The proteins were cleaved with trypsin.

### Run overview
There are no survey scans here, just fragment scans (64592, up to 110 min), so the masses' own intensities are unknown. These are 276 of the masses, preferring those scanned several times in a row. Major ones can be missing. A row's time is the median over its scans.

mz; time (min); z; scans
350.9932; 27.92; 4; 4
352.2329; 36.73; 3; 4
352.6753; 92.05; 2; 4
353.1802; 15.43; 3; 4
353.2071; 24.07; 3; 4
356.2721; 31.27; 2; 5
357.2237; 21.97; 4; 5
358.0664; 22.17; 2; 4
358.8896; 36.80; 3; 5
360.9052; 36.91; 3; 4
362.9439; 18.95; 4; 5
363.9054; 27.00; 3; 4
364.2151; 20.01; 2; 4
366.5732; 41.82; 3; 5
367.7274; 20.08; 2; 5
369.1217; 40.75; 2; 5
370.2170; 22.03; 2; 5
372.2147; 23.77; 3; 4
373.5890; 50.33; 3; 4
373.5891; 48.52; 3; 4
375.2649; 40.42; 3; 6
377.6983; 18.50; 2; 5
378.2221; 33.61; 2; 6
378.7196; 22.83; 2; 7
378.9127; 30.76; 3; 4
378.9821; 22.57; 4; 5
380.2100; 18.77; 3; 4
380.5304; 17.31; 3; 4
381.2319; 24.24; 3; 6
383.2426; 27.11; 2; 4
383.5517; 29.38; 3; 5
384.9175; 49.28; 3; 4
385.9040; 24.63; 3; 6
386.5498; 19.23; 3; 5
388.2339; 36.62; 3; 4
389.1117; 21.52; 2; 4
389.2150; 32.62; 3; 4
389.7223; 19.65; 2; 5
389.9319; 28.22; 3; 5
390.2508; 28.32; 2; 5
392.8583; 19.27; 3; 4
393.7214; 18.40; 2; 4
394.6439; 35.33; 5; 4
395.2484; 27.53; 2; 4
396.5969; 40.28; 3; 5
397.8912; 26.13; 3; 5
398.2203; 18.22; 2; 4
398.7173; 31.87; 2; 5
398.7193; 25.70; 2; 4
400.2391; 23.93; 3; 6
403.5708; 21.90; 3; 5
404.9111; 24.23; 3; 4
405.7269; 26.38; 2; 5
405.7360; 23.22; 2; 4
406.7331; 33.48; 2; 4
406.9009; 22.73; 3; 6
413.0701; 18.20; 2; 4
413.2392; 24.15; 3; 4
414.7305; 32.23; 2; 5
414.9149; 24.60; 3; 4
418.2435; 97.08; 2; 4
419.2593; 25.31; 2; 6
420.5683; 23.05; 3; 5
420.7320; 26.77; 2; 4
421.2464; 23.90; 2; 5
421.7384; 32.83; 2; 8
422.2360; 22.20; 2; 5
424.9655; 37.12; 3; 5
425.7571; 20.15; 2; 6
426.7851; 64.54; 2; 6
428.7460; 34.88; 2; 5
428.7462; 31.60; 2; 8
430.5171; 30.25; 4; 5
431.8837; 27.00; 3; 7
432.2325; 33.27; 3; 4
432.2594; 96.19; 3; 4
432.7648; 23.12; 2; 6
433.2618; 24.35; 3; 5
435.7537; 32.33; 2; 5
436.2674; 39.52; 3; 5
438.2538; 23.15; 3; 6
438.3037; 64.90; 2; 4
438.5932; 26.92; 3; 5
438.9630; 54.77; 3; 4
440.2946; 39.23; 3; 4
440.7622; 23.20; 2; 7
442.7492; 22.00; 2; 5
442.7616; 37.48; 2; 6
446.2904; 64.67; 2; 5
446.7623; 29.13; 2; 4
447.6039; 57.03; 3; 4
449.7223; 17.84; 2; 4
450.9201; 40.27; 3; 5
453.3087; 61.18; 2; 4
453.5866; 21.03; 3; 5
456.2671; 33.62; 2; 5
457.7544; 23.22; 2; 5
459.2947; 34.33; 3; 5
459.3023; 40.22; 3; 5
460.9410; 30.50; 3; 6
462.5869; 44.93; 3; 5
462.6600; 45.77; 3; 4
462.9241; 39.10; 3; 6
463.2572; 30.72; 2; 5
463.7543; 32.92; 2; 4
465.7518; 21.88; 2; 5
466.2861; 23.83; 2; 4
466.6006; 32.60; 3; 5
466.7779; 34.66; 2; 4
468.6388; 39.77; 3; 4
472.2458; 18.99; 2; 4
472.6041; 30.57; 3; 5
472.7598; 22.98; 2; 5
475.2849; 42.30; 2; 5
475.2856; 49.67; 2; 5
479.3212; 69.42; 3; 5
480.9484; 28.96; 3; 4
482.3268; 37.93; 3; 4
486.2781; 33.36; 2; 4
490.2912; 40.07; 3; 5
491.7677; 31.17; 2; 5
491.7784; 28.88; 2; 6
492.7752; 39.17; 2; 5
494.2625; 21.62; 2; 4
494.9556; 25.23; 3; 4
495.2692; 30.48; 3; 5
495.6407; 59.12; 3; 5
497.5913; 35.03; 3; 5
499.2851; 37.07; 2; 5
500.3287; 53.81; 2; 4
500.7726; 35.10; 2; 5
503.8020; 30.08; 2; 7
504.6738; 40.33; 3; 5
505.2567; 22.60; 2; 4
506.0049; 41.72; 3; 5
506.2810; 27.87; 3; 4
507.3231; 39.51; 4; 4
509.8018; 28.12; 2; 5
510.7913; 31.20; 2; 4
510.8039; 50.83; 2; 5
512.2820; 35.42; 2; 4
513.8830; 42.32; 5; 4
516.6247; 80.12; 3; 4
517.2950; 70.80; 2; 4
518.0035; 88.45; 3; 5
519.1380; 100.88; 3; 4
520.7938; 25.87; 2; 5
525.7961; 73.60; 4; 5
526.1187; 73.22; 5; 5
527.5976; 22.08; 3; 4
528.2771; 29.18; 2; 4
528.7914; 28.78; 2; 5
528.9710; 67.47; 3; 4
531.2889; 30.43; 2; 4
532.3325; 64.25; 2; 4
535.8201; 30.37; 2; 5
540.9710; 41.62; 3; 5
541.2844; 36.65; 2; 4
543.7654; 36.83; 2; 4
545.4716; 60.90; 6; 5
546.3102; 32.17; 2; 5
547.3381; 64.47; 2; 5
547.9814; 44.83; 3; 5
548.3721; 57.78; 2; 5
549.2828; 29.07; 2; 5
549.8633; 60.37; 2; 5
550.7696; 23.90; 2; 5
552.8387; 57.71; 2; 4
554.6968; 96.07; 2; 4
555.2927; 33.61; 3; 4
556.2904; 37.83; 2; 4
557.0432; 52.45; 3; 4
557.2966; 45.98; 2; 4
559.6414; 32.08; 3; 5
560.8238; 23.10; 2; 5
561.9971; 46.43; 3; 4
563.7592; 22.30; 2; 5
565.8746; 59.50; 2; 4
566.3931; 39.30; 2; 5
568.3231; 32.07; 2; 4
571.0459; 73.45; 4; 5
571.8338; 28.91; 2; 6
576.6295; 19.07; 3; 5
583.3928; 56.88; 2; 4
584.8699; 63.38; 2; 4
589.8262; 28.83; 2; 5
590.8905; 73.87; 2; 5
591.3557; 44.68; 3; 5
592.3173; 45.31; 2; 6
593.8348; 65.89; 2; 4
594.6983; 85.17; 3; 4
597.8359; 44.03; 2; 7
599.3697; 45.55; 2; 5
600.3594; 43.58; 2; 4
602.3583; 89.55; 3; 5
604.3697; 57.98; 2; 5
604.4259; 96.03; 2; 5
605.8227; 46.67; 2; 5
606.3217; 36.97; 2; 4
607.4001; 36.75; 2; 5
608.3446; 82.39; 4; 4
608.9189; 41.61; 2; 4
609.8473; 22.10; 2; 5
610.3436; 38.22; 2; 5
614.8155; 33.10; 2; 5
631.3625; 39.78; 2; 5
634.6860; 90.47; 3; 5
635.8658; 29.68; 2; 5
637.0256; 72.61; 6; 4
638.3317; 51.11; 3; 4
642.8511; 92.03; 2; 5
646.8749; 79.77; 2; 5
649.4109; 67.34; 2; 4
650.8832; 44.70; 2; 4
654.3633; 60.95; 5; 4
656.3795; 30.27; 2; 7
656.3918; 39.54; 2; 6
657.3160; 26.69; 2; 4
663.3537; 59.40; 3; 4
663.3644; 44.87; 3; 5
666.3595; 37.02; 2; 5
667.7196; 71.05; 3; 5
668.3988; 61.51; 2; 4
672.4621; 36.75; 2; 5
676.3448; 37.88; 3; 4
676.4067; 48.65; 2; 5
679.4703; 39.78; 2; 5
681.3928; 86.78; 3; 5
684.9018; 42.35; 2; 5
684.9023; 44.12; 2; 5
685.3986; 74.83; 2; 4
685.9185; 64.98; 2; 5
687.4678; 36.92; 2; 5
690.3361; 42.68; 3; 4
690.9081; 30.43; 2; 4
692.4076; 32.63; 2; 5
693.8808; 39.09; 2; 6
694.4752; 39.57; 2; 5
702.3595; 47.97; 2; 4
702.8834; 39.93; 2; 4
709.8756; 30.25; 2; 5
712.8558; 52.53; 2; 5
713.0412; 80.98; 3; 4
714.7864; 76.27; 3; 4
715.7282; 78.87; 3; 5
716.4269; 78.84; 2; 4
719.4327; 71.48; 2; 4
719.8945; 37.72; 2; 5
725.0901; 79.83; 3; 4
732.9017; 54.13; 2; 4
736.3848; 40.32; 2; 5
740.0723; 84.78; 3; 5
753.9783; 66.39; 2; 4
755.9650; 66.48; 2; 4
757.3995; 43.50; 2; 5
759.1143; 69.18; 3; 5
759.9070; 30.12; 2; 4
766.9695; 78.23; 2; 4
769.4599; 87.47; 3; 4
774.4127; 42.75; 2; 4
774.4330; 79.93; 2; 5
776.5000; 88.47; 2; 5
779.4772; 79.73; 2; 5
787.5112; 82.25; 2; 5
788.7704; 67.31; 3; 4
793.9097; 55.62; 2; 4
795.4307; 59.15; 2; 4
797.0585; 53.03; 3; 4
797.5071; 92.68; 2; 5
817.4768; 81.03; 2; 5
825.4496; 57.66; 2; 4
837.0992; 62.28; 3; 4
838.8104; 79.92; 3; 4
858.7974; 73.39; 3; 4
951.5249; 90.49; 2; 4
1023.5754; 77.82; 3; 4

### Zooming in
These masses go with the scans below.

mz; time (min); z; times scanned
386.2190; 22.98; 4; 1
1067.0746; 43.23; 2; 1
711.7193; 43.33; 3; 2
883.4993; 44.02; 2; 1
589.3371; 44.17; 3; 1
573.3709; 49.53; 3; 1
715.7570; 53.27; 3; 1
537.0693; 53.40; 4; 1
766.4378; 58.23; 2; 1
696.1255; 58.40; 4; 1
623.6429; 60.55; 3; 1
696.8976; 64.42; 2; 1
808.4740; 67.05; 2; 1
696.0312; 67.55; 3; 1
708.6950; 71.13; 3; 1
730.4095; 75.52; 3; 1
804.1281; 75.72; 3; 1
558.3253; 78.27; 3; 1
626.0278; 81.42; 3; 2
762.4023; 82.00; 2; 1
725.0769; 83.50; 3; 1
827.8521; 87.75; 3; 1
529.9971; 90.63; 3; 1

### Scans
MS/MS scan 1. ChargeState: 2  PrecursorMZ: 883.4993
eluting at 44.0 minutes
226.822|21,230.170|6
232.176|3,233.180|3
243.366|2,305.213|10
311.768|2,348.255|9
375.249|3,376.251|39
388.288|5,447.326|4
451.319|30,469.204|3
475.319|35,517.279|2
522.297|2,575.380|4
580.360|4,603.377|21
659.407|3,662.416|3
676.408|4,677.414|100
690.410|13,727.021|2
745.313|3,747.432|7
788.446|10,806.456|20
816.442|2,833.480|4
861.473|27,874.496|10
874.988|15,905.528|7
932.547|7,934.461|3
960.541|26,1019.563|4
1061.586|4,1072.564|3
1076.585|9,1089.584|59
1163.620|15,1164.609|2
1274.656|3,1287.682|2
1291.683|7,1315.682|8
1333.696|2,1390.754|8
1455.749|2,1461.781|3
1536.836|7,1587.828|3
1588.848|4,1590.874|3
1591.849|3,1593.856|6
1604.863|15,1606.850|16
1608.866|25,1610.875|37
Annotation: y1 = 451.319, y2 = 580.360, y3 = 677.414, y4 = 806.456, y5 = 905.528, y6 = 1019.563, y7 = 1076.585, y8 = 1163.620, y9 = 1291.683, y10 = 1390.754, b1 = 376.251, b2 = 475.319, b3 = 603.377, b4 = 690.410, b5 = 747.432, b6 = 861.473, b7 = 960.541, b8 = 1089.584, b10 = 1315.682, y3-H2O = 659.407, y4-H2O = 788.446, y9-NH3 = 1274.656, b8-NH3 = 1072.564, a1 = 348.255, a2 = 447.326, a3 = 575.380, a4 = 662.416, a6 = 833.480, a7 = 932.547, a8 = 1061.586, a10 = 1287.682, prec-H2O^2+ = 874.496, prec-NH3^2+ = 874.988, intact tag = 305.213
Leading candidate: (+304.21)-AVQSGNVEPEK(+304.21)
Match probability: 99%

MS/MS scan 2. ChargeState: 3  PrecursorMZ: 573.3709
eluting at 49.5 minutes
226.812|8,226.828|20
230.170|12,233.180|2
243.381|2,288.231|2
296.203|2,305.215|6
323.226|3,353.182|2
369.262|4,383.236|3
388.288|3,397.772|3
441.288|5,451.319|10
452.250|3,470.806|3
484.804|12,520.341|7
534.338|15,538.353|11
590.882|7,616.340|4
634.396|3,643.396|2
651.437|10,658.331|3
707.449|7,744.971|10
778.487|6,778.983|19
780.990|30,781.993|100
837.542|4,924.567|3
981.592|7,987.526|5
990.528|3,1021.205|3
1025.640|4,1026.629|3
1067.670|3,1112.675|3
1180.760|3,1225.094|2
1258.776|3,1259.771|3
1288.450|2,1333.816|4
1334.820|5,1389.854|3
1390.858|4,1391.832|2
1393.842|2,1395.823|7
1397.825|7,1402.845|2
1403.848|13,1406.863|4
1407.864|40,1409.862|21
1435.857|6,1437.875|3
Annotation: y1 = 451.319, y2 = 538.353, y3 = 651.437, y5 = 837.542, y6 = 924.567, y7 = 981.592, b1^2+ = 369.262, b2^2+ = 397.772, b3^2+ = 441.288, b4^2+ = 484.804, b5 = 1067.670, b5^2+ = 534.338, b6 = 1180.760, b6^2+ = 590.882, b7^2+ = 634.396, y2-H2O = 520.341, intact tag = 305.215
Leading candidate: (+304.21)-K(+304.21)GSSVLSK(+304.21)
Match probability: 99%

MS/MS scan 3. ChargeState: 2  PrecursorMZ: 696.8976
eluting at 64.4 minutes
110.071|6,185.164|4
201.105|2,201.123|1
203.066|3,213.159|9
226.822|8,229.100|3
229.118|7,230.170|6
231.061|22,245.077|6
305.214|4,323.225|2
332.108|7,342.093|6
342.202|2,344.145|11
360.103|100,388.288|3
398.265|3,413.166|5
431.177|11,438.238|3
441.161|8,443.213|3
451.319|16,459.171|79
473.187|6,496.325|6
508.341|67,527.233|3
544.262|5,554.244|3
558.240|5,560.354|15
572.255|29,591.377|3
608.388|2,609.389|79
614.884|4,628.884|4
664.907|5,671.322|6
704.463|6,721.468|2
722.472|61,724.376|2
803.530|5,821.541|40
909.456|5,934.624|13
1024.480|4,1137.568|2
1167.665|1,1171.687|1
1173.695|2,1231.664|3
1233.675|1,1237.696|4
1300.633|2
Annotation: y1 = 451.319, y2 = 508.341, y3 = 609.389, y4 = 722.472, y5 = 821.541, y6 = 934.624, b2 = 231.061, b3 = 360.103, b4 = 459.171, b5 = 572.255, b6 = 671.322, y3-H2O = 591.377, y4-H2O = 704.463, y5-H2O = 803.530, b3-H2O = 342.093, b4-H2O = 441.161, b5-H2O = 554.244, a2 = 203.066, a3 = 332.108, a4 = 431.177, a5 = 544.262, int. VI-CO = 185.164, int. EV-CO = 201.123, int. VI = 213.159, int. EV = 229.118, int. DE = 245.077, int. EVI = 342.202, int. DEV = 344.145, intact tag = 305.214
Leading candidate: DDEVIVLTGK(+304.21)
Match probability: 99%

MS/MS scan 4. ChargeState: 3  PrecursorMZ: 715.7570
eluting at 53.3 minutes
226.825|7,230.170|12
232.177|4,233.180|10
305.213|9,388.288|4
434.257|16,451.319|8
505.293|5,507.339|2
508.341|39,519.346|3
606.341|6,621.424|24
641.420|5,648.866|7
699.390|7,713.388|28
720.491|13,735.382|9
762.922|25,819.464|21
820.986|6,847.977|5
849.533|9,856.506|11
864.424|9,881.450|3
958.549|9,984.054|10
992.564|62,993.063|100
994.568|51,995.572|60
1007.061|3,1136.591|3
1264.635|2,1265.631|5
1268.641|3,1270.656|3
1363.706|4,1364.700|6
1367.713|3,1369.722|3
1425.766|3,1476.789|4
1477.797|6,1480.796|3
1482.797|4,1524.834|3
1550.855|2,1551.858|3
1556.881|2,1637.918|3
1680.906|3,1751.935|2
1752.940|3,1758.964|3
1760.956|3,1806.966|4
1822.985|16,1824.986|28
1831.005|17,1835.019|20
Annotation: y1 = 451.319, y2 = 508.341, y3 = 621.424, y4 = 720.491, y5 = 849.533, y6^2+ = 641.420, y9^2+ = 820.986, y10^2+ = 856.506, b1 = 434.257, b2 = 505.293, b3 = 606.341, b4 = 735.382, b5 = 864.424, b6^2+ = 648.866, b7 = 1425.766, b7^2+ = 713.388, b8 = 1524.834, b8^2+ = 762.922, b9 = 1637.918, b9^2+ = 819.464, b10^2+ = 847.977, intact tag = 305.213
Leading candidate: (+304.21)-EATEEK(+304.21)EVIGK(+304.21)
Match probability: 99%

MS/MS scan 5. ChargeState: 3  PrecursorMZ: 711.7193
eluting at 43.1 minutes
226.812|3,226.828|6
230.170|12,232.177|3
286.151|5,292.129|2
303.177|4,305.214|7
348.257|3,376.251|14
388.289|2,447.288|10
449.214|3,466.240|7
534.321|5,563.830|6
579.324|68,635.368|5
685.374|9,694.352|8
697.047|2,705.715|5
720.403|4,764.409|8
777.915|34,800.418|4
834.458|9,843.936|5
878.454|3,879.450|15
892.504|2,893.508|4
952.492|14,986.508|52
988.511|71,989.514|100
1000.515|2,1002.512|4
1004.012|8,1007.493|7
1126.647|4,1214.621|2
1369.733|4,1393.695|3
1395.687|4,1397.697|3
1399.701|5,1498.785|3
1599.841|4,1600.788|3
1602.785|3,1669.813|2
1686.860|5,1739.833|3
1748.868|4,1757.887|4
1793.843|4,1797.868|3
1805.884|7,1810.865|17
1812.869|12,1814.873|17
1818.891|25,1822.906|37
Annotation: y2 = 303.177, y3 = 466.240, y4 = 579.324, y5 = 694.352, y6 = 1126.647, y6^2+ = 563.830, y8 = 1369.733, y8^2+ = 685.374, y9 = 1498.785, y10 = 1599.841, y10^2+ = 800.418, y11 = 1686.860, y11^2+ = 843.936, y12 = 1757.887, y12^2+ = 879.450, b1 = 376.251, b2 = 447.288, b3 = 534.321, b4 = 635.368, b5 = 764.409, b6 = 878.454, b7 = 1007.493, b8^2+ = 720.403, b9^2+ = 777.915, b10^2+ = 834.458, y2-NH3 = 286.151, y3-NH3 = 449.214, a1 = 348.257, prec-H2O^3+ = 705.715, intact tag = 305.214
Leading candidate: (+304.21)-AASTENEK(+304.21)DLYQR
Match probability: 99%

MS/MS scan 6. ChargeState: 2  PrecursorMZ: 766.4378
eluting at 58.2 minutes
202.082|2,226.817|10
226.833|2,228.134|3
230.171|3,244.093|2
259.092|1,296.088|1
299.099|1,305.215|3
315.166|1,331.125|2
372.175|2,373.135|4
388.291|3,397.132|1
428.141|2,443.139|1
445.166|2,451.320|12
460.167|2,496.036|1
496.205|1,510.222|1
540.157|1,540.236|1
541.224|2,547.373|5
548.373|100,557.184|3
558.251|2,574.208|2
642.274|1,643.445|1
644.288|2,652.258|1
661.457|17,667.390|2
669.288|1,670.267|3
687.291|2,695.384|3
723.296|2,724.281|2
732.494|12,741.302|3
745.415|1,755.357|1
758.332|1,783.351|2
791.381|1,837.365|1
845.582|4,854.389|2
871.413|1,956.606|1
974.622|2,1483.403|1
Annotation: y1 = 451.320, y2 = 548.373, y3 = 661.457, y4 = 732.494, y5 = 845.582, y6 = 974.622, b2 = 228.134, b3 = 315.166, b5 = 558.251, b6 = 687.291, b8 = 871.413, y3-H2O = 643.445, y6-H2O = 956.606, b5-H2O = 540.236, b5-NH3 = 541.224, b6-H2O = 669.288, b6-NH3 = 670.267, b7-NH3 = 783.351, b8-NH3 = 854.389, int. NS = 202.082, int. NE = 244.093, int. EE = 259.092, int. SNE = 331.125, int. EEL = 372.175, int. NEE = 373.135, int. NSNE = 445.166, int. SNEE = 460.167, intact tag = 305.215
Leading candidate: INSNEELALPK(+304.21)
Match probability: 99%

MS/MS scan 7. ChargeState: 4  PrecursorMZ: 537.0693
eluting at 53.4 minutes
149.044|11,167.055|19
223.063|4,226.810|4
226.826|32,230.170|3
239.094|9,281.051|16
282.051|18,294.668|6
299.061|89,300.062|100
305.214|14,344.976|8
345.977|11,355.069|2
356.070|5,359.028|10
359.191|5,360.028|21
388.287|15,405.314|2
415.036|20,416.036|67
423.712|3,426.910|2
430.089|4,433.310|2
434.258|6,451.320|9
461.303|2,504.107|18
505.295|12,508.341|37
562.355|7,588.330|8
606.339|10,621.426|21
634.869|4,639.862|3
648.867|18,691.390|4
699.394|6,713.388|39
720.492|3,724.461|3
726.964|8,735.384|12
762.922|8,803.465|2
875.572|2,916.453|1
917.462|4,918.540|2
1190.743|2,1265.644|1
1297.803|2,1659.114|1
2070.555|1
Same neutral mass as scan 4, in a different charge state and at about the same time. Shared peaks include that scan's b4, b6^2+, b7^2+, b8^2+, y1, y2, y3 and y4.
Annotation: y1 = 451.320, y2 = 508.341, y3 = 621.426, y4 = 720.492, b1 = 434.258, b2 = 505.295, b3 = 606.339, b4 = 735.384, b6^2+ = 648.867, b7^2+ = 713.388, b8^2+ = 762.922, y1-H2O = 433.310, b3-H2O = 588.330, b6-H2O^2+ = 639.862, int. EEK(+304.21) = 691.390, intact tag = 305.214
Leading candidate: (+304.21)-EATEEK(+304.21)EVIGK(+304.21)
Match probability: 99%

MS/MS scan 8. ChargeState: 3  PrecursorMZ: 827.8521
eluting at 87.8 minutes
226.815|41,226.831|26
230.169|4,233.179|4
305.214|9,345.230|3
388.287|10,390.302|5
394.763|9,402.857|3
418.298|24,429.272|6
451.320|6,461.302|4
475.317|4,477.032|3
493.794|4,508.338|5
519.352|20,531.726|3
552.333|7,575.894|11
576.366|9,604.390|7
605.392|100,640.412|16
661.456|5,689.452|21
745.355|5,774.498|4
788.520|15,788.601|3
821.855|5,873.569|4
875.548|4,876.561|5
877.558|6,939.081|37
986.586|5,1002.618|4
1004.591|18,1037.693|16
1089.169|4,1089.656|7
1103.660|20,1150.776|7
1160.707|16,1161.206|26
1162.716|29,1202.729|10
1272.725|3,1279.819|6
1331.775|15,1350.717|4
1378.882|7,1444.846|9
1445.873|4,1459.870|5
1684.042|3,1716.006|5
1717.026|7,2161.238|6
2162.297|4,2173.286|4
Annotation: y1 = 451.320, y2 = 508.338, y3 = 605.392, y4 = 1037.693, y4^2+ = 519.352, y5 = 1150.776, y5^2+ = 575.894, y6 = 1279.819, y6^2+ = 640.412, y7 = 1378.882, b1 = 418.298, b2 = 475.317, b3 = 576.366, b4 = 689.452, b5 = 788.520, b6 = 875.548, b7 = 1004.591, b8 = 1103.660, b9 = 1202.729, b10 = 1331.775, b11 = 1444.846, b12^2+ = 939.081, b7-H2O = 986.586, a1 = 390.302, a4 = 661.456, prec-H2O^3+ = 821.855, int. VEIK(+304.21) = 774.498, intact tag = 305.214
Leading candidate: (+304.21)-IGTLVSEVVEIK(+304.21)PGK(+304.21)
Match probability: 99%

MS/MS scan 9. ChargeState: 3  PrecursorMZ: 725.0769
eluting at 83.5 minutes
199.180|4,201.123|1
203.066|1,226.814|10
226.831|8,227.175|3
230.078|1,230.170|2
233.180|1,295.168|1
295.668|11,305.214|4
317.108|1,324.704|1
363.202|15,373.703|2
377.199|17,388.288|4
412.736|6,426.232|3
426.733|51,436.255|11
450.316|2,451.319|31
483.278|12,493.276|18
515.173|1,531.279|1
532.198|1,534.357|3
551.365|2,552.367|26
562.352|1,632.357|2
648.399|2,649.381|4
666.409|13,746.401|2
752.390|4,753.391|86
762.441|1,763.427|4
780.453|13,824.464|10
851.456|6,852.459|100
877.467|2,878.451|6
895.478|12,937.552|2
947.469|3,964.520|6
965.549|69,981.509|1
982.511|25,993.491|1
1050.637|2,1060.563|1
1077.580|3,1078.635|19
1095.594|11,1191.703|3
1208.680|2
Annotation: y1 = 451.319, y2 = 552.367, y3 = 666.409, y4 = 780.453, y5 = 895.478, y6 = 982.511, y7 = 1095.594, y8 = 1208.680, b1 = 436.255, b2 = 493.276, b4 = 753.391, b5 = 852.459, b6 = 965.549, b7 = 1078.635, b8 = 1191.703, y2-H2O = 534.357, y3-H2O = 648.399, y3-NH3 = 649.381, y3-H2O^2+ = 324.704, y4-H2O = 762.441, y4-NH3 = 763.427, y5-H2O = 877.467, y5-NH3 = 878.451, y7-H2O = 1077.580, a5 = 824.464, a6 = 937.552, a7 = 1050.637, int. LI-CO = 199.180, int. IS = 201.123, int. SD = 203.066, int. LI = 227.175, int. DN = 230.078, int. SDN = 317.108, intact tag = 305.214
Leading candidate: (+304.21)-MGPYVLIISDNNTK(+304.21)
Match probability: 99%

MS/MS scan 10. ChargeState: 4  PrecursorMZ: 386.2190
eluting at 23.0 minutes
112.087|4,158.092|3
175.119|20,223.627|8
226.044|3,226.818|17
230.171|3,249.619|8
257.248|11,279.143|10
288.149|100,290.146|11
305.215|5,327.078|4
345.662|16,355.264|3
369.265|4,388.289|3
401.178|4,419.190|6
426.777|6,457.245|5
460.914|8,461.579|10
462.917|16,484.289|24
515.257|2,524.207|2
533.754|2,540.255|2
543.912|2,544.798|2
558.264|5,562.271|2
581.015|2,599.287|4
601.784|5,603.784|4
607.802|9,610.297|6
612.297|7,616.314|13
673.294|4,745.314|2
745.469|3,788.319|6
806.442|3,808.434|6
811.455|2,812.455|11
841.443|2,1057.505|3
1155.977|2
Annotation: y1 = 175.119, y2 = 290.146, y3^2+ = 223.627, y4^2+ = 288.149, y5^2+ = 345.662, b1^2+ = 369.265, b2^2+ = 426.777, b3^2+ = 484.289, y1-NH3 = 158.092, y4-NH3 = 558.264, y4-H2O^2+ = 279.143, y5-NH3 = 673.294, y6-NH3 = 788.319, int. DER = 401.178, Imm-R-NH3 = 112.087, intact tag = 305.215
Leading candidate: (+304.21)-K(+304.21)DDERDR
Match probability: 99%

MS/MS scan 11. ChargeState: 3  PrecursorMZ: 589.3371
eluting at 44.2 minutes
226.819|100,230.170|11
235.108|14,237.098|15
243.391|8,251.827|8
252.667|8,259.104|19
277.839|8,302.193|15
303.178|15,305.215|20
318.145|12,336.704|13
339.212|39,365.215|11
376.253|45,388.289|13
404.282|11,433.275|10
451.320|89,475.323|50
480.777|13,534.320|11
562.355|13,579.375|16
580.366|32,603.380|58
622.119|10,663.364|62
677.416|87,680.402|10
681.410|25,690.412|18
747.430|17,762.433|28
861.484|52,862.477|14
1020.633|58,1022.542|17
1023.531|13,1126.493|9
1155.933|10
The same neutral mass as scan 1, in a different charge state and at about the same time. The peaks in common include that scan's b2, b3, b4, b5, b6, y1, y2 and y3.
Annotation: y1 = 451.320, y2 = 580.366, y3 = 677.416, y3^2+ = 339.212, b1 = 376.253, b2 = 475.323, b3 = 603.380, b4 = 690.412, b5 = 747.430, b6 = 861.484, y2-H2O = 562.355, int. SGN = 259.104, intact tag = 305.215
Leading candidate: (+304.21)-AVQSGNVEPEK(+304.21)
Match probability: 99%

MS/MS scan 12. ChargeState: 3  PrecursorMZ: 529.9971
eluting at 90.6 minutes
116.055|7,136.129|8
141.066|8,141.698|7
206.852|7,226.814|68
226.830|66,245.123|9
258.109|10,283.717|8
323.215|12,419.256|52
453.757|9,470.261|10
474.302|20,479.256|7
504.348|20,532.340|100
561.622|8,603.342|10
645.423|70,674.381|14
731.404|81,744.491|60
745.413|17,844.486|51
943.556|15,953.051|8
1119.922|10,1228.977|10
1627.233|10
Annotation: y4 = 474.302, y5 = 603.342, y6 = 674.381, y7 = 731.404, y8 = 844.486, y9 = 943.556, b1 = 419.256, b2 = 532.340, b3 = 645.423, b4 = 744.491, y2-NH3 = 245.123, a2 = 504.348, int. GAE = 258.109
Leading candidate: (+304.21)-NILVIGAEVLSR
Match probability: 99%

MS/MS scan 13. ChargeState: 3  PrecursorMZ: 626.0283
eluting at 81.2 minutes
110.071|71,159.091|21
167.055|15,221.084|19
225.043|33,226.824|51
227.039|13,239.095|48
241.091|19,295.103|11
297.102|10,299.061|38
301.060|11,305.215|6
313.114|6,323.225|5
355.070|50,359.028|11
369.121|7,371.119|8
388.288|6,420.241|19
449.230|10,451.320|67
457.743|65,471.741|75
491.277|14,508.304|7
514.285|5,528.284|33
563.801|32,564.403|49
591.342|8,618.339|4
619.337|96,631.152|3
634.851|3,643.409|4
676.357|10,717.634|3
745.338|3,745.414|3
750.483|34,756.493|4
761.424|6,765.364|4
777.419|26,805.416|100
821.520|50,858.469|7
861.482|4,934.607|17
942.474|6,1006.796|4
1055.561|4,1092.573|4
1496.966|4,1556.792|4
Annotation: y1 = 451.320, y2 = 564.403, y3 = 750.483, y4 = 821.520, y5 = 934.607, b1 = 420.241, b2 = 491.277, b3 = 619.337, b4 = 805.416, b5 = 942.474, b5^2+ = 471.741, b6 = 1055.561, b6^2+ = 528.284, b7^2+ = 563.801, a3 = 591.342, a4 = 777.419, Imm-H = 110.071, Imm-W = 159.091, intact tag = 305.215
Leading candidate: (+304.21)-DAQWHLAWLK(+304.21)
Match probability: 99%

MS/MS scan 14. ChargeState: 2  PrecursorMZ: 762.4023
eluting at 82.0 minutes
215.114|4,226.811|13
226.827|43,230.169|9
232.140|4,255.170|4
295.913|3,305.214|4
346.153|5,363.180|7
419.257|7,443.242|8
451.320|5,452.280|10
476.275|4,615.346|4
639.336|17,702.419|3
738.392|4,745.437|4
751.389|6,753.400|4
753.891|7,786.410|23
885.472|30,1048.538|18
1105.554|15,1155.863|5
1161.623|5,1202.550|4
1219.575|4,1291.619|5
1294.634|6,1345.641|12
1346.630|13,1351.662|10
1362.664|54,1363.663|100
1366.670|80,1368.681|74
Annotation: y2 = 232.140, y3 = 363.180, y6 = 738.392, y7^2+ = 443.242, y9 = 1105.554, b1 = 419.257, b2 = 476.275, b3 = 639.336, b4 = 786.410, b5 = 885.472, b6 = 1048.538, b7 = 1161.623, y2-NH3 = 215.114, y3-NH3 = 346.153, prec-H2O^2+ = 753.400, prec-NH3^2+ = 753.891, intact tag = 305.214
Leading candidate: (+304.21)-NGYFVYLMGR
Match probability: 99%

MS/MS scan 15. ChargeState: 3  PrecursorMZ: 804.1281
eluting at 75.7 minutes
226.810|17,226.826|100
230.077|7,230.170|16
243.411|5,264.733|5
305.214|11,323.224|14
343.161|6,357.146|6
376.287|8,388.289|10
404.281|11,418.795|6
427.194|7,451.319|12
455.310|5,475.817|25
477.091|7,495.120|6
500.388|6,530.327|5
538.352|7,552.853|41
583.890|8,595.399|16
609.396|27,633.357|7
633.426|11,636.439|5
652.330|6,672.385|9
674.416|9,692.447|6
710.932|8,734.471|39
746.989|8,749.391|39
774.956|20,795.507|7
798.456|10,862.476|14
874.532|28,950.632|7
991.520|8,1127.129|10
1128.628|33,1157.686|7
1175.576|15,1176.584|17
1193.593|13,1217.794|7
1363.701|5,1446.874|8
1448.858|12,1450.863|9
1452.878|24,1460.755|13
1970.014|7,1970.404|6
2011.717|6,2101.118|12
Annotation: y7 = 749.391, y8 = 862.476, y9 = 991.520, y10 = 1193.593, y12 = 1363.701, y13 = 1460.755, b1 = 404.281, b2^2+ = 418.795, b3 = 950.632, b3^2+ = 475.817, b5^2+ = 552.853, b6 = 1217.794, b6^2+ = 609.396, b8^2+ = 774.956, y10-H2O = 1175.576, a1 = 376.287, prec-NH3^3+ = 798.456, intact tag = 305.214, y10-H2O M+1 = 1176.584
Leading candidate: (+304.21)-VK(+304.21)NPGLW(+15.99)ELPFGTTAR
Match probability: 90%

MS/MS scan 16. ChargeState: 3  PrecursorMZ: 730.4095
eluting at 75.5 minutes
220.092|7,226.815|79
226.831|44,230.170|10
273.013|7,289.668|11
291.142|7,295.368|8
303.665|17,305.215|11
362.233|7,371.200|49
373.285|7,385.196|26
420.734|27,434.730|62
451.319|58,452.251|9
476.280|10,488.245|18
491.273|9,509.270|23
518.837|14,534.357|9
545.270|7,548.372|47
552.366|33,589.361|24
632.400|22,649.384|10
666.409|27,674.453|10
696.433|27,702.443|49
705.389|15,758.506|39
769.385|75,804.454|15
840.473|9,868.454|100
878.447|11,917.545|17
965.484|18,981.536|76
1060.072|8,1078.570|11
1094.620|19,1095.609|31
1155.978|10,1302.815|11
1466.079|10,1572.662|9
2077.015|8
Compared with scan 9, the neutral mass is about 16.00 Da heavier. Recurring here: scan 9's y1, y2 and y3. Moved by the same mass: that scan's b1 to 452.251, b2 to 509.270, b4 to 769.385, b5 to 868.454, b6 to 981.536.
Annotation: y1 = 451.319, y2 = 552.366, y3 = 666.409, b1 = 452.251, b2 = 509.270, b4 = 769.385, b5 = 868.454, b6 = 981.536, b7 = 1094.620, y2-H2O = 534.357, y3-NH3 = 649.384, y5-NH3 = 878.447, y6-NH3 = 965.484, y7-NH3 = 1078.570, b4-CH4SO = 705.389, b5-CH4SO = 804.454, b6-CH4SO = 917.545, intact tag = 305.215
Leading candidate: (+304.21)-M(+15.99)GPYVLIISDNNTK(+304.21)
Match probability: 99%

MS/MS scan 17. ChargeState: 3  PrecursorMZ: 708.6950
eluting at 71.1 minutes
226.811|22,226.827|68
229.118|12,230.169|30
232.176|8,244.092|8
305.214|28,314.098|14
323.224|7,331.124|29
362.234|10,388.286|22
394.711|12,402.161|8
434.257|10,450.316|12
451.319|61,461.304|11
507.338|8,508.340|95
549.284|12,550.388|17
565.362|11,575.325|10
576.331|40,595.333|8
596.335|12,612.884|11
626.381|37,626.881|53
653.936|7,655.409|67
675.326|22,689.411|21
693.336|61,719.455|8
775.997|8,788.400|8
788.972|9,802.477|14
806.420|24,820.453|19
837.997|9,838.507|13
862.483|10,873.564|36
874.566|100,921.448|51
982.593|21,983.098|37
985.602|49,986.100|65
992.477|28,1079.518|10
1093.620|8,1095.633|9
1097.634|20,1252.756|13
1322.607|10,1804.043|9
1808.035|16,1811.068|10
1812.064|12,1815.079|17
Annotation: y1 = 451.319, y2 = 508.340, y3 = 655.409, y4 = 802.477, y12^2+ = 788.400, b1 = 434.257, b2 = 549.284, b4 = 693.336, b5 = 806.420, b6 = 921.448, b7 = 992.477, b8 = 1079.518, b10 = 1322.607, b4-H2O = 675.326, int. SQD = 331.124, int. DASQ = 402.161, intact tag = 305.214
Leading candidate: (+304.21)-EDGSIDASQDFFGK(+304.21)
Match probability: 99%

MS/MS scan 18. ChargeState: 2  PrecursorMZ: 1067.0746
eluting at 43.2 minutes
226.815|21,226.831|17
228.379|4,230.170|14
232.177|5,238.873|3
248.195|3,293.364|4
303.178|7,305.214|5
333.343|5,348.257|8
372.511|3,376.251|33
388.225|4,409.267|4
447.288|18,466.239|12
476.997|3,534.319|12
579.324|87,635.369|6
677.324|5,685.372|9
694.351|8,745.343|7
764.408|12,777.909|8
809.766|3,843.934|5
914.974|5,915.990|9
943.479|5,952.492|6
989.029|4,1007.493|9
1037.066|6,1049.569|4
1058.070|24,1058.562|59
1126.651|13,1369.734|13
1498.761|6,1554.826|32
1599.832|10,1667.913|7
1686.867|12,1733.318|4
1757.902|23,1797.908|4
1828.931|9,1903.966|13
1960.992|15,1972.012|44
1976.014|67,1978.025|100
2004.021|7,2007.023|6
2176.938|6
Same neutral mass as scan 5, at another charge and at about the same time. Recurring here: scan 5's y5, y6, y8, y8^2+, y10, y11, y11^2+ and y12.
Annotation: y2 = 303.178, y3 = 466.239, y4 = 579.324, y5 = 694.351, y6 = 1126.651, y8 = 1369.734, y8^2+ = 685.372, y10 = 1599.832, y11 = 1686.867, y11^2+ = 843.934, y12 = 1757.902, b1 = 376.251, b2 = 447.288, b3 = 534.319, b4 = 635.369, b5 = 764.408, b7 = 1007.493, b9 = 1554.826, b9^2+ = 777.909, b10 = 1667.913, b11^2+ = 915.990, y5-NH3 = 677.324, a1 = 348.257, prec-H2O^2+ = 1058.070, prec-NH3^2+ = 1058.562, intact tag = 305.214
Leading candidate: (+304.21)-AASTENEK(+304.21)DLYQR
Match probability: 99%

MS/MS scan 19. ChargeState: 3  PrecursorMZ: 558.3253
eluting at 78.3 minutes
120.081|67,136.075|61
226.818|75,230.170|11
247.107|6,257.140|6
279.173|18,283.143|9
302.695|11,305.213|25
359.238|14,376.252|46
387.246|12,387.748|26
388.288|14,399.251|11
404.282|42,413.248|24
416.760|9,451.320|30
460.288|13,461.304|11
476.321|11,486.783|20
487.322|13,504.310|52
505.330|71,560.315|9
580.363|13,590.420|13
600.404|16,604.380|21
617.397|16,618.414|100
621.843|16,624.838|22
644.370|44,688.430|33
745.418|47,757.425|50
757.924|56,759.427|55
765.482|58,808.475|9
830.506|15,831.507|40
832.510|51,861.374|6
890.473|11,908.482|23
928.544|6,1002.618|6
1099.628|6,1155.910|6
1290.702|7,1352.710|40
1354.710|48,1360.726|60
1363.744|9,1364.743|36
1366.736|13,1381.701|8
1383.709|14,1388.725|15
Annotation: y3 = 359.238, y4 = 460.288, y5^2+ = 279.173, y6 = 644.370, y7 = 745.418, y8 = 908.482, b1 = 404.282, b2 = 505.330, b3 = 618.414, b4 = 765.482, b5 = 928.544, y8-H2O = 890.473, b2-H2O = 487.322, b3-H2O = 600.404, a3 = 590.420, Imm-F = 120.081, Imm-Y = 136.075, intact tag = 305.213
Leading candidate: (+304.21)-VTIFYTSPTAIR
Match probability: 99%

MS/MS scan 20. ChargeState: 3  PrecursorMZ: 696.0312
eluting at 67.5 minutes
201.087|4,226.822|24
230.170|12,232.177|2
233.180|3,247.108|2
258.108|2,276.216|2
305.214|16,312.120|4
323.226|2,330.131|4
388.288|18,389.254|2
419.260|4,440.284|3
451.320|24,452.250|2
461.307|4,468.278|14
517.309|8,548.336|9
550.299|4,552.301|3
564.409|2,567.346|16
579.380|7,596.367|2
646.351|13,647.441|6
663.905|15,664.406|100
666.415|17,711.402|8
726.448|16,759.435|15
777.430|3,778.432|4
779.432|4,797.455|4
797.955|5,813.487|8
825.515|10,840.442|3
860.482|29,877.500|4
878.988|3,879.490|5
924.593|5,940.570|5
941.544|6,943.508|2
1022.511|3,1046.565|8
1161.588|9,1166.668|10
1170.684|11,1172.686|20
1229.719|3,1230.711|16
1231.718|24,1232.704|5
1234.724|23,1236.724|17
Annotation: y3 = 389.254, y4 = 517.309, y5 = 646.351, y6 = 759.435, y7 = 860.482, y8 = 1046.565, y9 = 1161.588, y10^2+ = 797.455, y11^2+ = 878.988, y12^2+ = 943.508, b2 = 201.087, b3 = 330.131, b3-H2O = 312.120, b6-H2O = 1022.511, intact tag = 305.214, y10^2+ M+1 = 797.955, y11^2+ M+1 = 879.490
Leading candidate: EAEYK(+304.21)DWTIEQITR
Match probability: 99%

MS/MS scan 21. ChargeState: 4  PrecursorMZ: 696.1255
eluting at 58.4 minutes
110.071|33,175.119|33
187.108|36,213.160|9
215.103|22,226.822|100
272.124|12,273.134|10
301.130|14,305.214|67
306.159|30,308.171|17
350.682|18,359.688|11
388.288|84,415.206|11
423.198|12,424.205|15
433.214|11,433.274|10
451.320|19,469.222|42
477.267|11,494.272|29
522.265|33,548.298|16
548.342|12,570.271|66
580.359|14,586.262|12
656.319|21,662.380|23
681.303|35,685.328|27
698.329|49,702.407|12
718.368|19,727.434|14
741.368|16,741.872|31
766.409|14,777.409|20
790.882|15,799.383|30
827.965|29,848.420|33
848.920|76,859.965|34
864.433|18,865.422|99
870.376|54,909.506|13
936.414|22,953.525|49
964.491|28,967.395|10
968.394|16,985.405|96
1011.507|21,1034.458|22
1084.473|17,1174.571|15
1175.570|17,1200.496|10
Annotation: y1 = 451.320, y2 = 580.359, y3 = 727.434, y5 = 953.525, y5^2+ = 477.267, y9^2+ = 859.965, y10^2+ = 909.506, b1 = 433.274, b2 = 548.298, b5 = 865.422, b6 = 964.491, y9-CH4SO^2+ = 827.965, b4-H2O = 718.368, intact tag = 305.214
Leading candidate: (+304.21)-QDTSEVVGEM(+15.99)K(+304.21)PEFEK(+304.21)
Match probability: 99%

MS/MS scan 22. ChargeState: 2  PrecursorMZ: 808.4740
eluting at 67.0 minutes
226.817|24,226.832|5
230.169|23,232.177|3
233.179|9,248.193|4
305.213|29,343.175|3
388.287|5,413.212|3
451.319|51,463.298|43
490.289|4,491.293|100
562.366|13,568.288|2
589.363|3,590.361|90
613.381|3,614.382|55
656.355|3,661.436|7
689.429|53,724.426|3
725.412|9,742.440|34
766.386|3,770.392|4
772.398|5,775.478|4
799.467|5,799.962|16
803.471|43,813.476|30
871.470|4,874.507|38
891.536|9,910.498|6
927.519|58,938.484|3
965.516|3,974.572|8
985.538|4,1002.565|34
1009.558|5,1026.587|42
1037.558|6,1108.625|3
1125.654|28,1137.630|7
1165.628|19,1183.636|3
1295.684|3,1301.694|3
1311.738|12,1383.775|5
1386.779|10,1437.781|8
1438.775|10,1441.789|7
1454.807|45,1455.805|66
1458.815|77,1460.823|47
Annotation: y1 = 451.319, y2 = 614.382, y3 = 742.440, y4 = 813.476, y5 = 927.519, y6 = 1026.587, y7 = 1125.654, b1 = 491.293, b2 = 590.361, b3 = 689.429, b4 = 803.471, b5 = 874.507, b6 = 1002.565, b7 = 1165.628, y3-H2O = 724.426, y3-NH3 = 725.412, y5-NH3 = 910.498, y6-NH3 = 1009.558, y7-NH3 = 1108.625, b6-NH3 = 985.538, a1 = 463.298, a2 = 562.366, a3 = 661.436, a4 = 775.478, a6 = 974.572, a7 = 1137.630, prec-H2O^2+ = 799.467, prec-NH3^2+ = 799.962, int. VNAQ = 413.212, intact tag = 305.213
Leading candidate: (+304.21)-WVVNAQYK(+304.21)
Match probability: 99%

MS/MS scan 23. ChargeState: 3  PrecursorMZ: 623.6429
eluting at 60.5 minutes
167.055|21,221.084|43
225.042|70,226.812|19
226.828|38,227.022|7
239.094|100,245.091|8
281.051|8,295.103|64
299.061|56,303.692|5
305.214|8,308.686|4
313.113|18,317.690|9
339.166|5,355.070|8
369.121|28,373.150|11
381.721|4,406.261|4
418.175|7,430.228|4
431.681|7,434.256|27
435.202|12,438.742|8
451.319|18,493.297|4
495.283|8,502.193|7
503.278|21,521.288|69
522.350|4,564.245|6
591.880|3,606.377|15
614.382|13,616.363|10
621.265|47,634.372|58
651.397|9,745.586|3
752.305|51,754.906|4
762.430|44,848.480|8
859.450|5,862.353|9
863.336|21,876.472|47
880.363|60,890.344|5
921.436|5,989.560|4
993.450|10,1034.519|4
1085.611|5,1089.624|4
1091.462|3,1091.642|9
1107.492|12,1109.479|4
Annotation: y3 = 435.202, y4 = 564.245, y5 = 621.265, y6 = 752.305, y7 = 880.363, y8 = 993.450, y9 = 1107.492, b1 = 434.256, b2 = 521.288, b3 = 634.372, b4 = 762.430, b5 = 876.472, b6 = 989.560, y3-NH3 = 418.175, y7-H2O = 862.353, y7-NH3 = 863.336, y7-H2O^2+ = 431.681, b2-H2O = 503.278, b3-H2O = 616.363, b5-NH3 = 859.450, a1 = 406.261, a2 = 493.297, a3 = 606.377, a5 = 848.480, intact tag = 305.214
Leading candidate: (+304.21)-ESLQNIQMGEMER
Match probability: 99%

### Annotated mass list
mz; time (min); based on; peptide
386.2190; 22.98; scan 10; (+304.21)-K(+304.21)DDERDR
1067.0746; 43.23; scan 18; (+304.21)-AASTENEK(+304.21)DLYQR
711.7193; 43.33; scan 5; (+304.21)-AASTENEK(+304.21)DLYQR
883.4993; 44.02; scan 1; (+304.21)-AVQSGNVEPEK(+304.21)
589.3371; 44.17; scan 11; (+304.21)-AVQSGNVEPEK(+304.21)
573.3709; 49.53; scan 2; (+304.21)-K(+304.21)GSSVLSK(+304.21)
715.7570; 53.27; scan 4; (+304.21)-EATEEK(+304.21)EVIGK(+304.21)
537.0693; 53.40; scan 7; (+304.21)-EATEEK(+304.21)EVIGK(+304.21)
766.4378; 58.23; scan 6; INSNEELALPK(+304.21)
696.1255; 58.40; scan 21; (+304.21)-QDTSEVVGEM(+15.99)K(+304.21)PEFEK(+304.21)
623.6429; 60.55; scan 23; (+304.21)-ESLQNIQMGEMER
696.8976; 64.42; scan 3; DDEVIVLTGK(+304.21)
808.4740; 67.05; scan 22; (+304.21)-WVVNAQYK(+304.21)
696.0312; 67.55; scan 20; EAEYK(+304.21)DWTIEQITR
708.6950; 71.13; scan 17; (+304.21)-EDGSIDASQDFFGK(+304.21)
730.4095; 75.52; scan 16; (+304.21)-M(+15.99)GPYVLIISDNNTK(+304.21)
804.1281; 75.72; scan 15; (+304.21)-VK(+304.21)NPGLW(+15.99)ELPFGTTAR
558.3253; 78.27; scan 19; (+304.21)-VTIFYTSPTAIR
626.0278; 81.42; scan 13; (+304.21)-DAQWHLAWLK(+304.21)
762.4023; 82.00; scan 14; (+304.21)-NGYFVYLMGR
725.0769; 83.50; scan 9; (+304.21)-MGPYVLIISDNNTK(+304.21)
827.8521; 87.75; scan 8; (+304.21)-IGTLVSEVVEIK(+304.21)PGK(+304.21)
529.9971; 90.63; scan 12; (+304.21)-NILVIGAEVLSR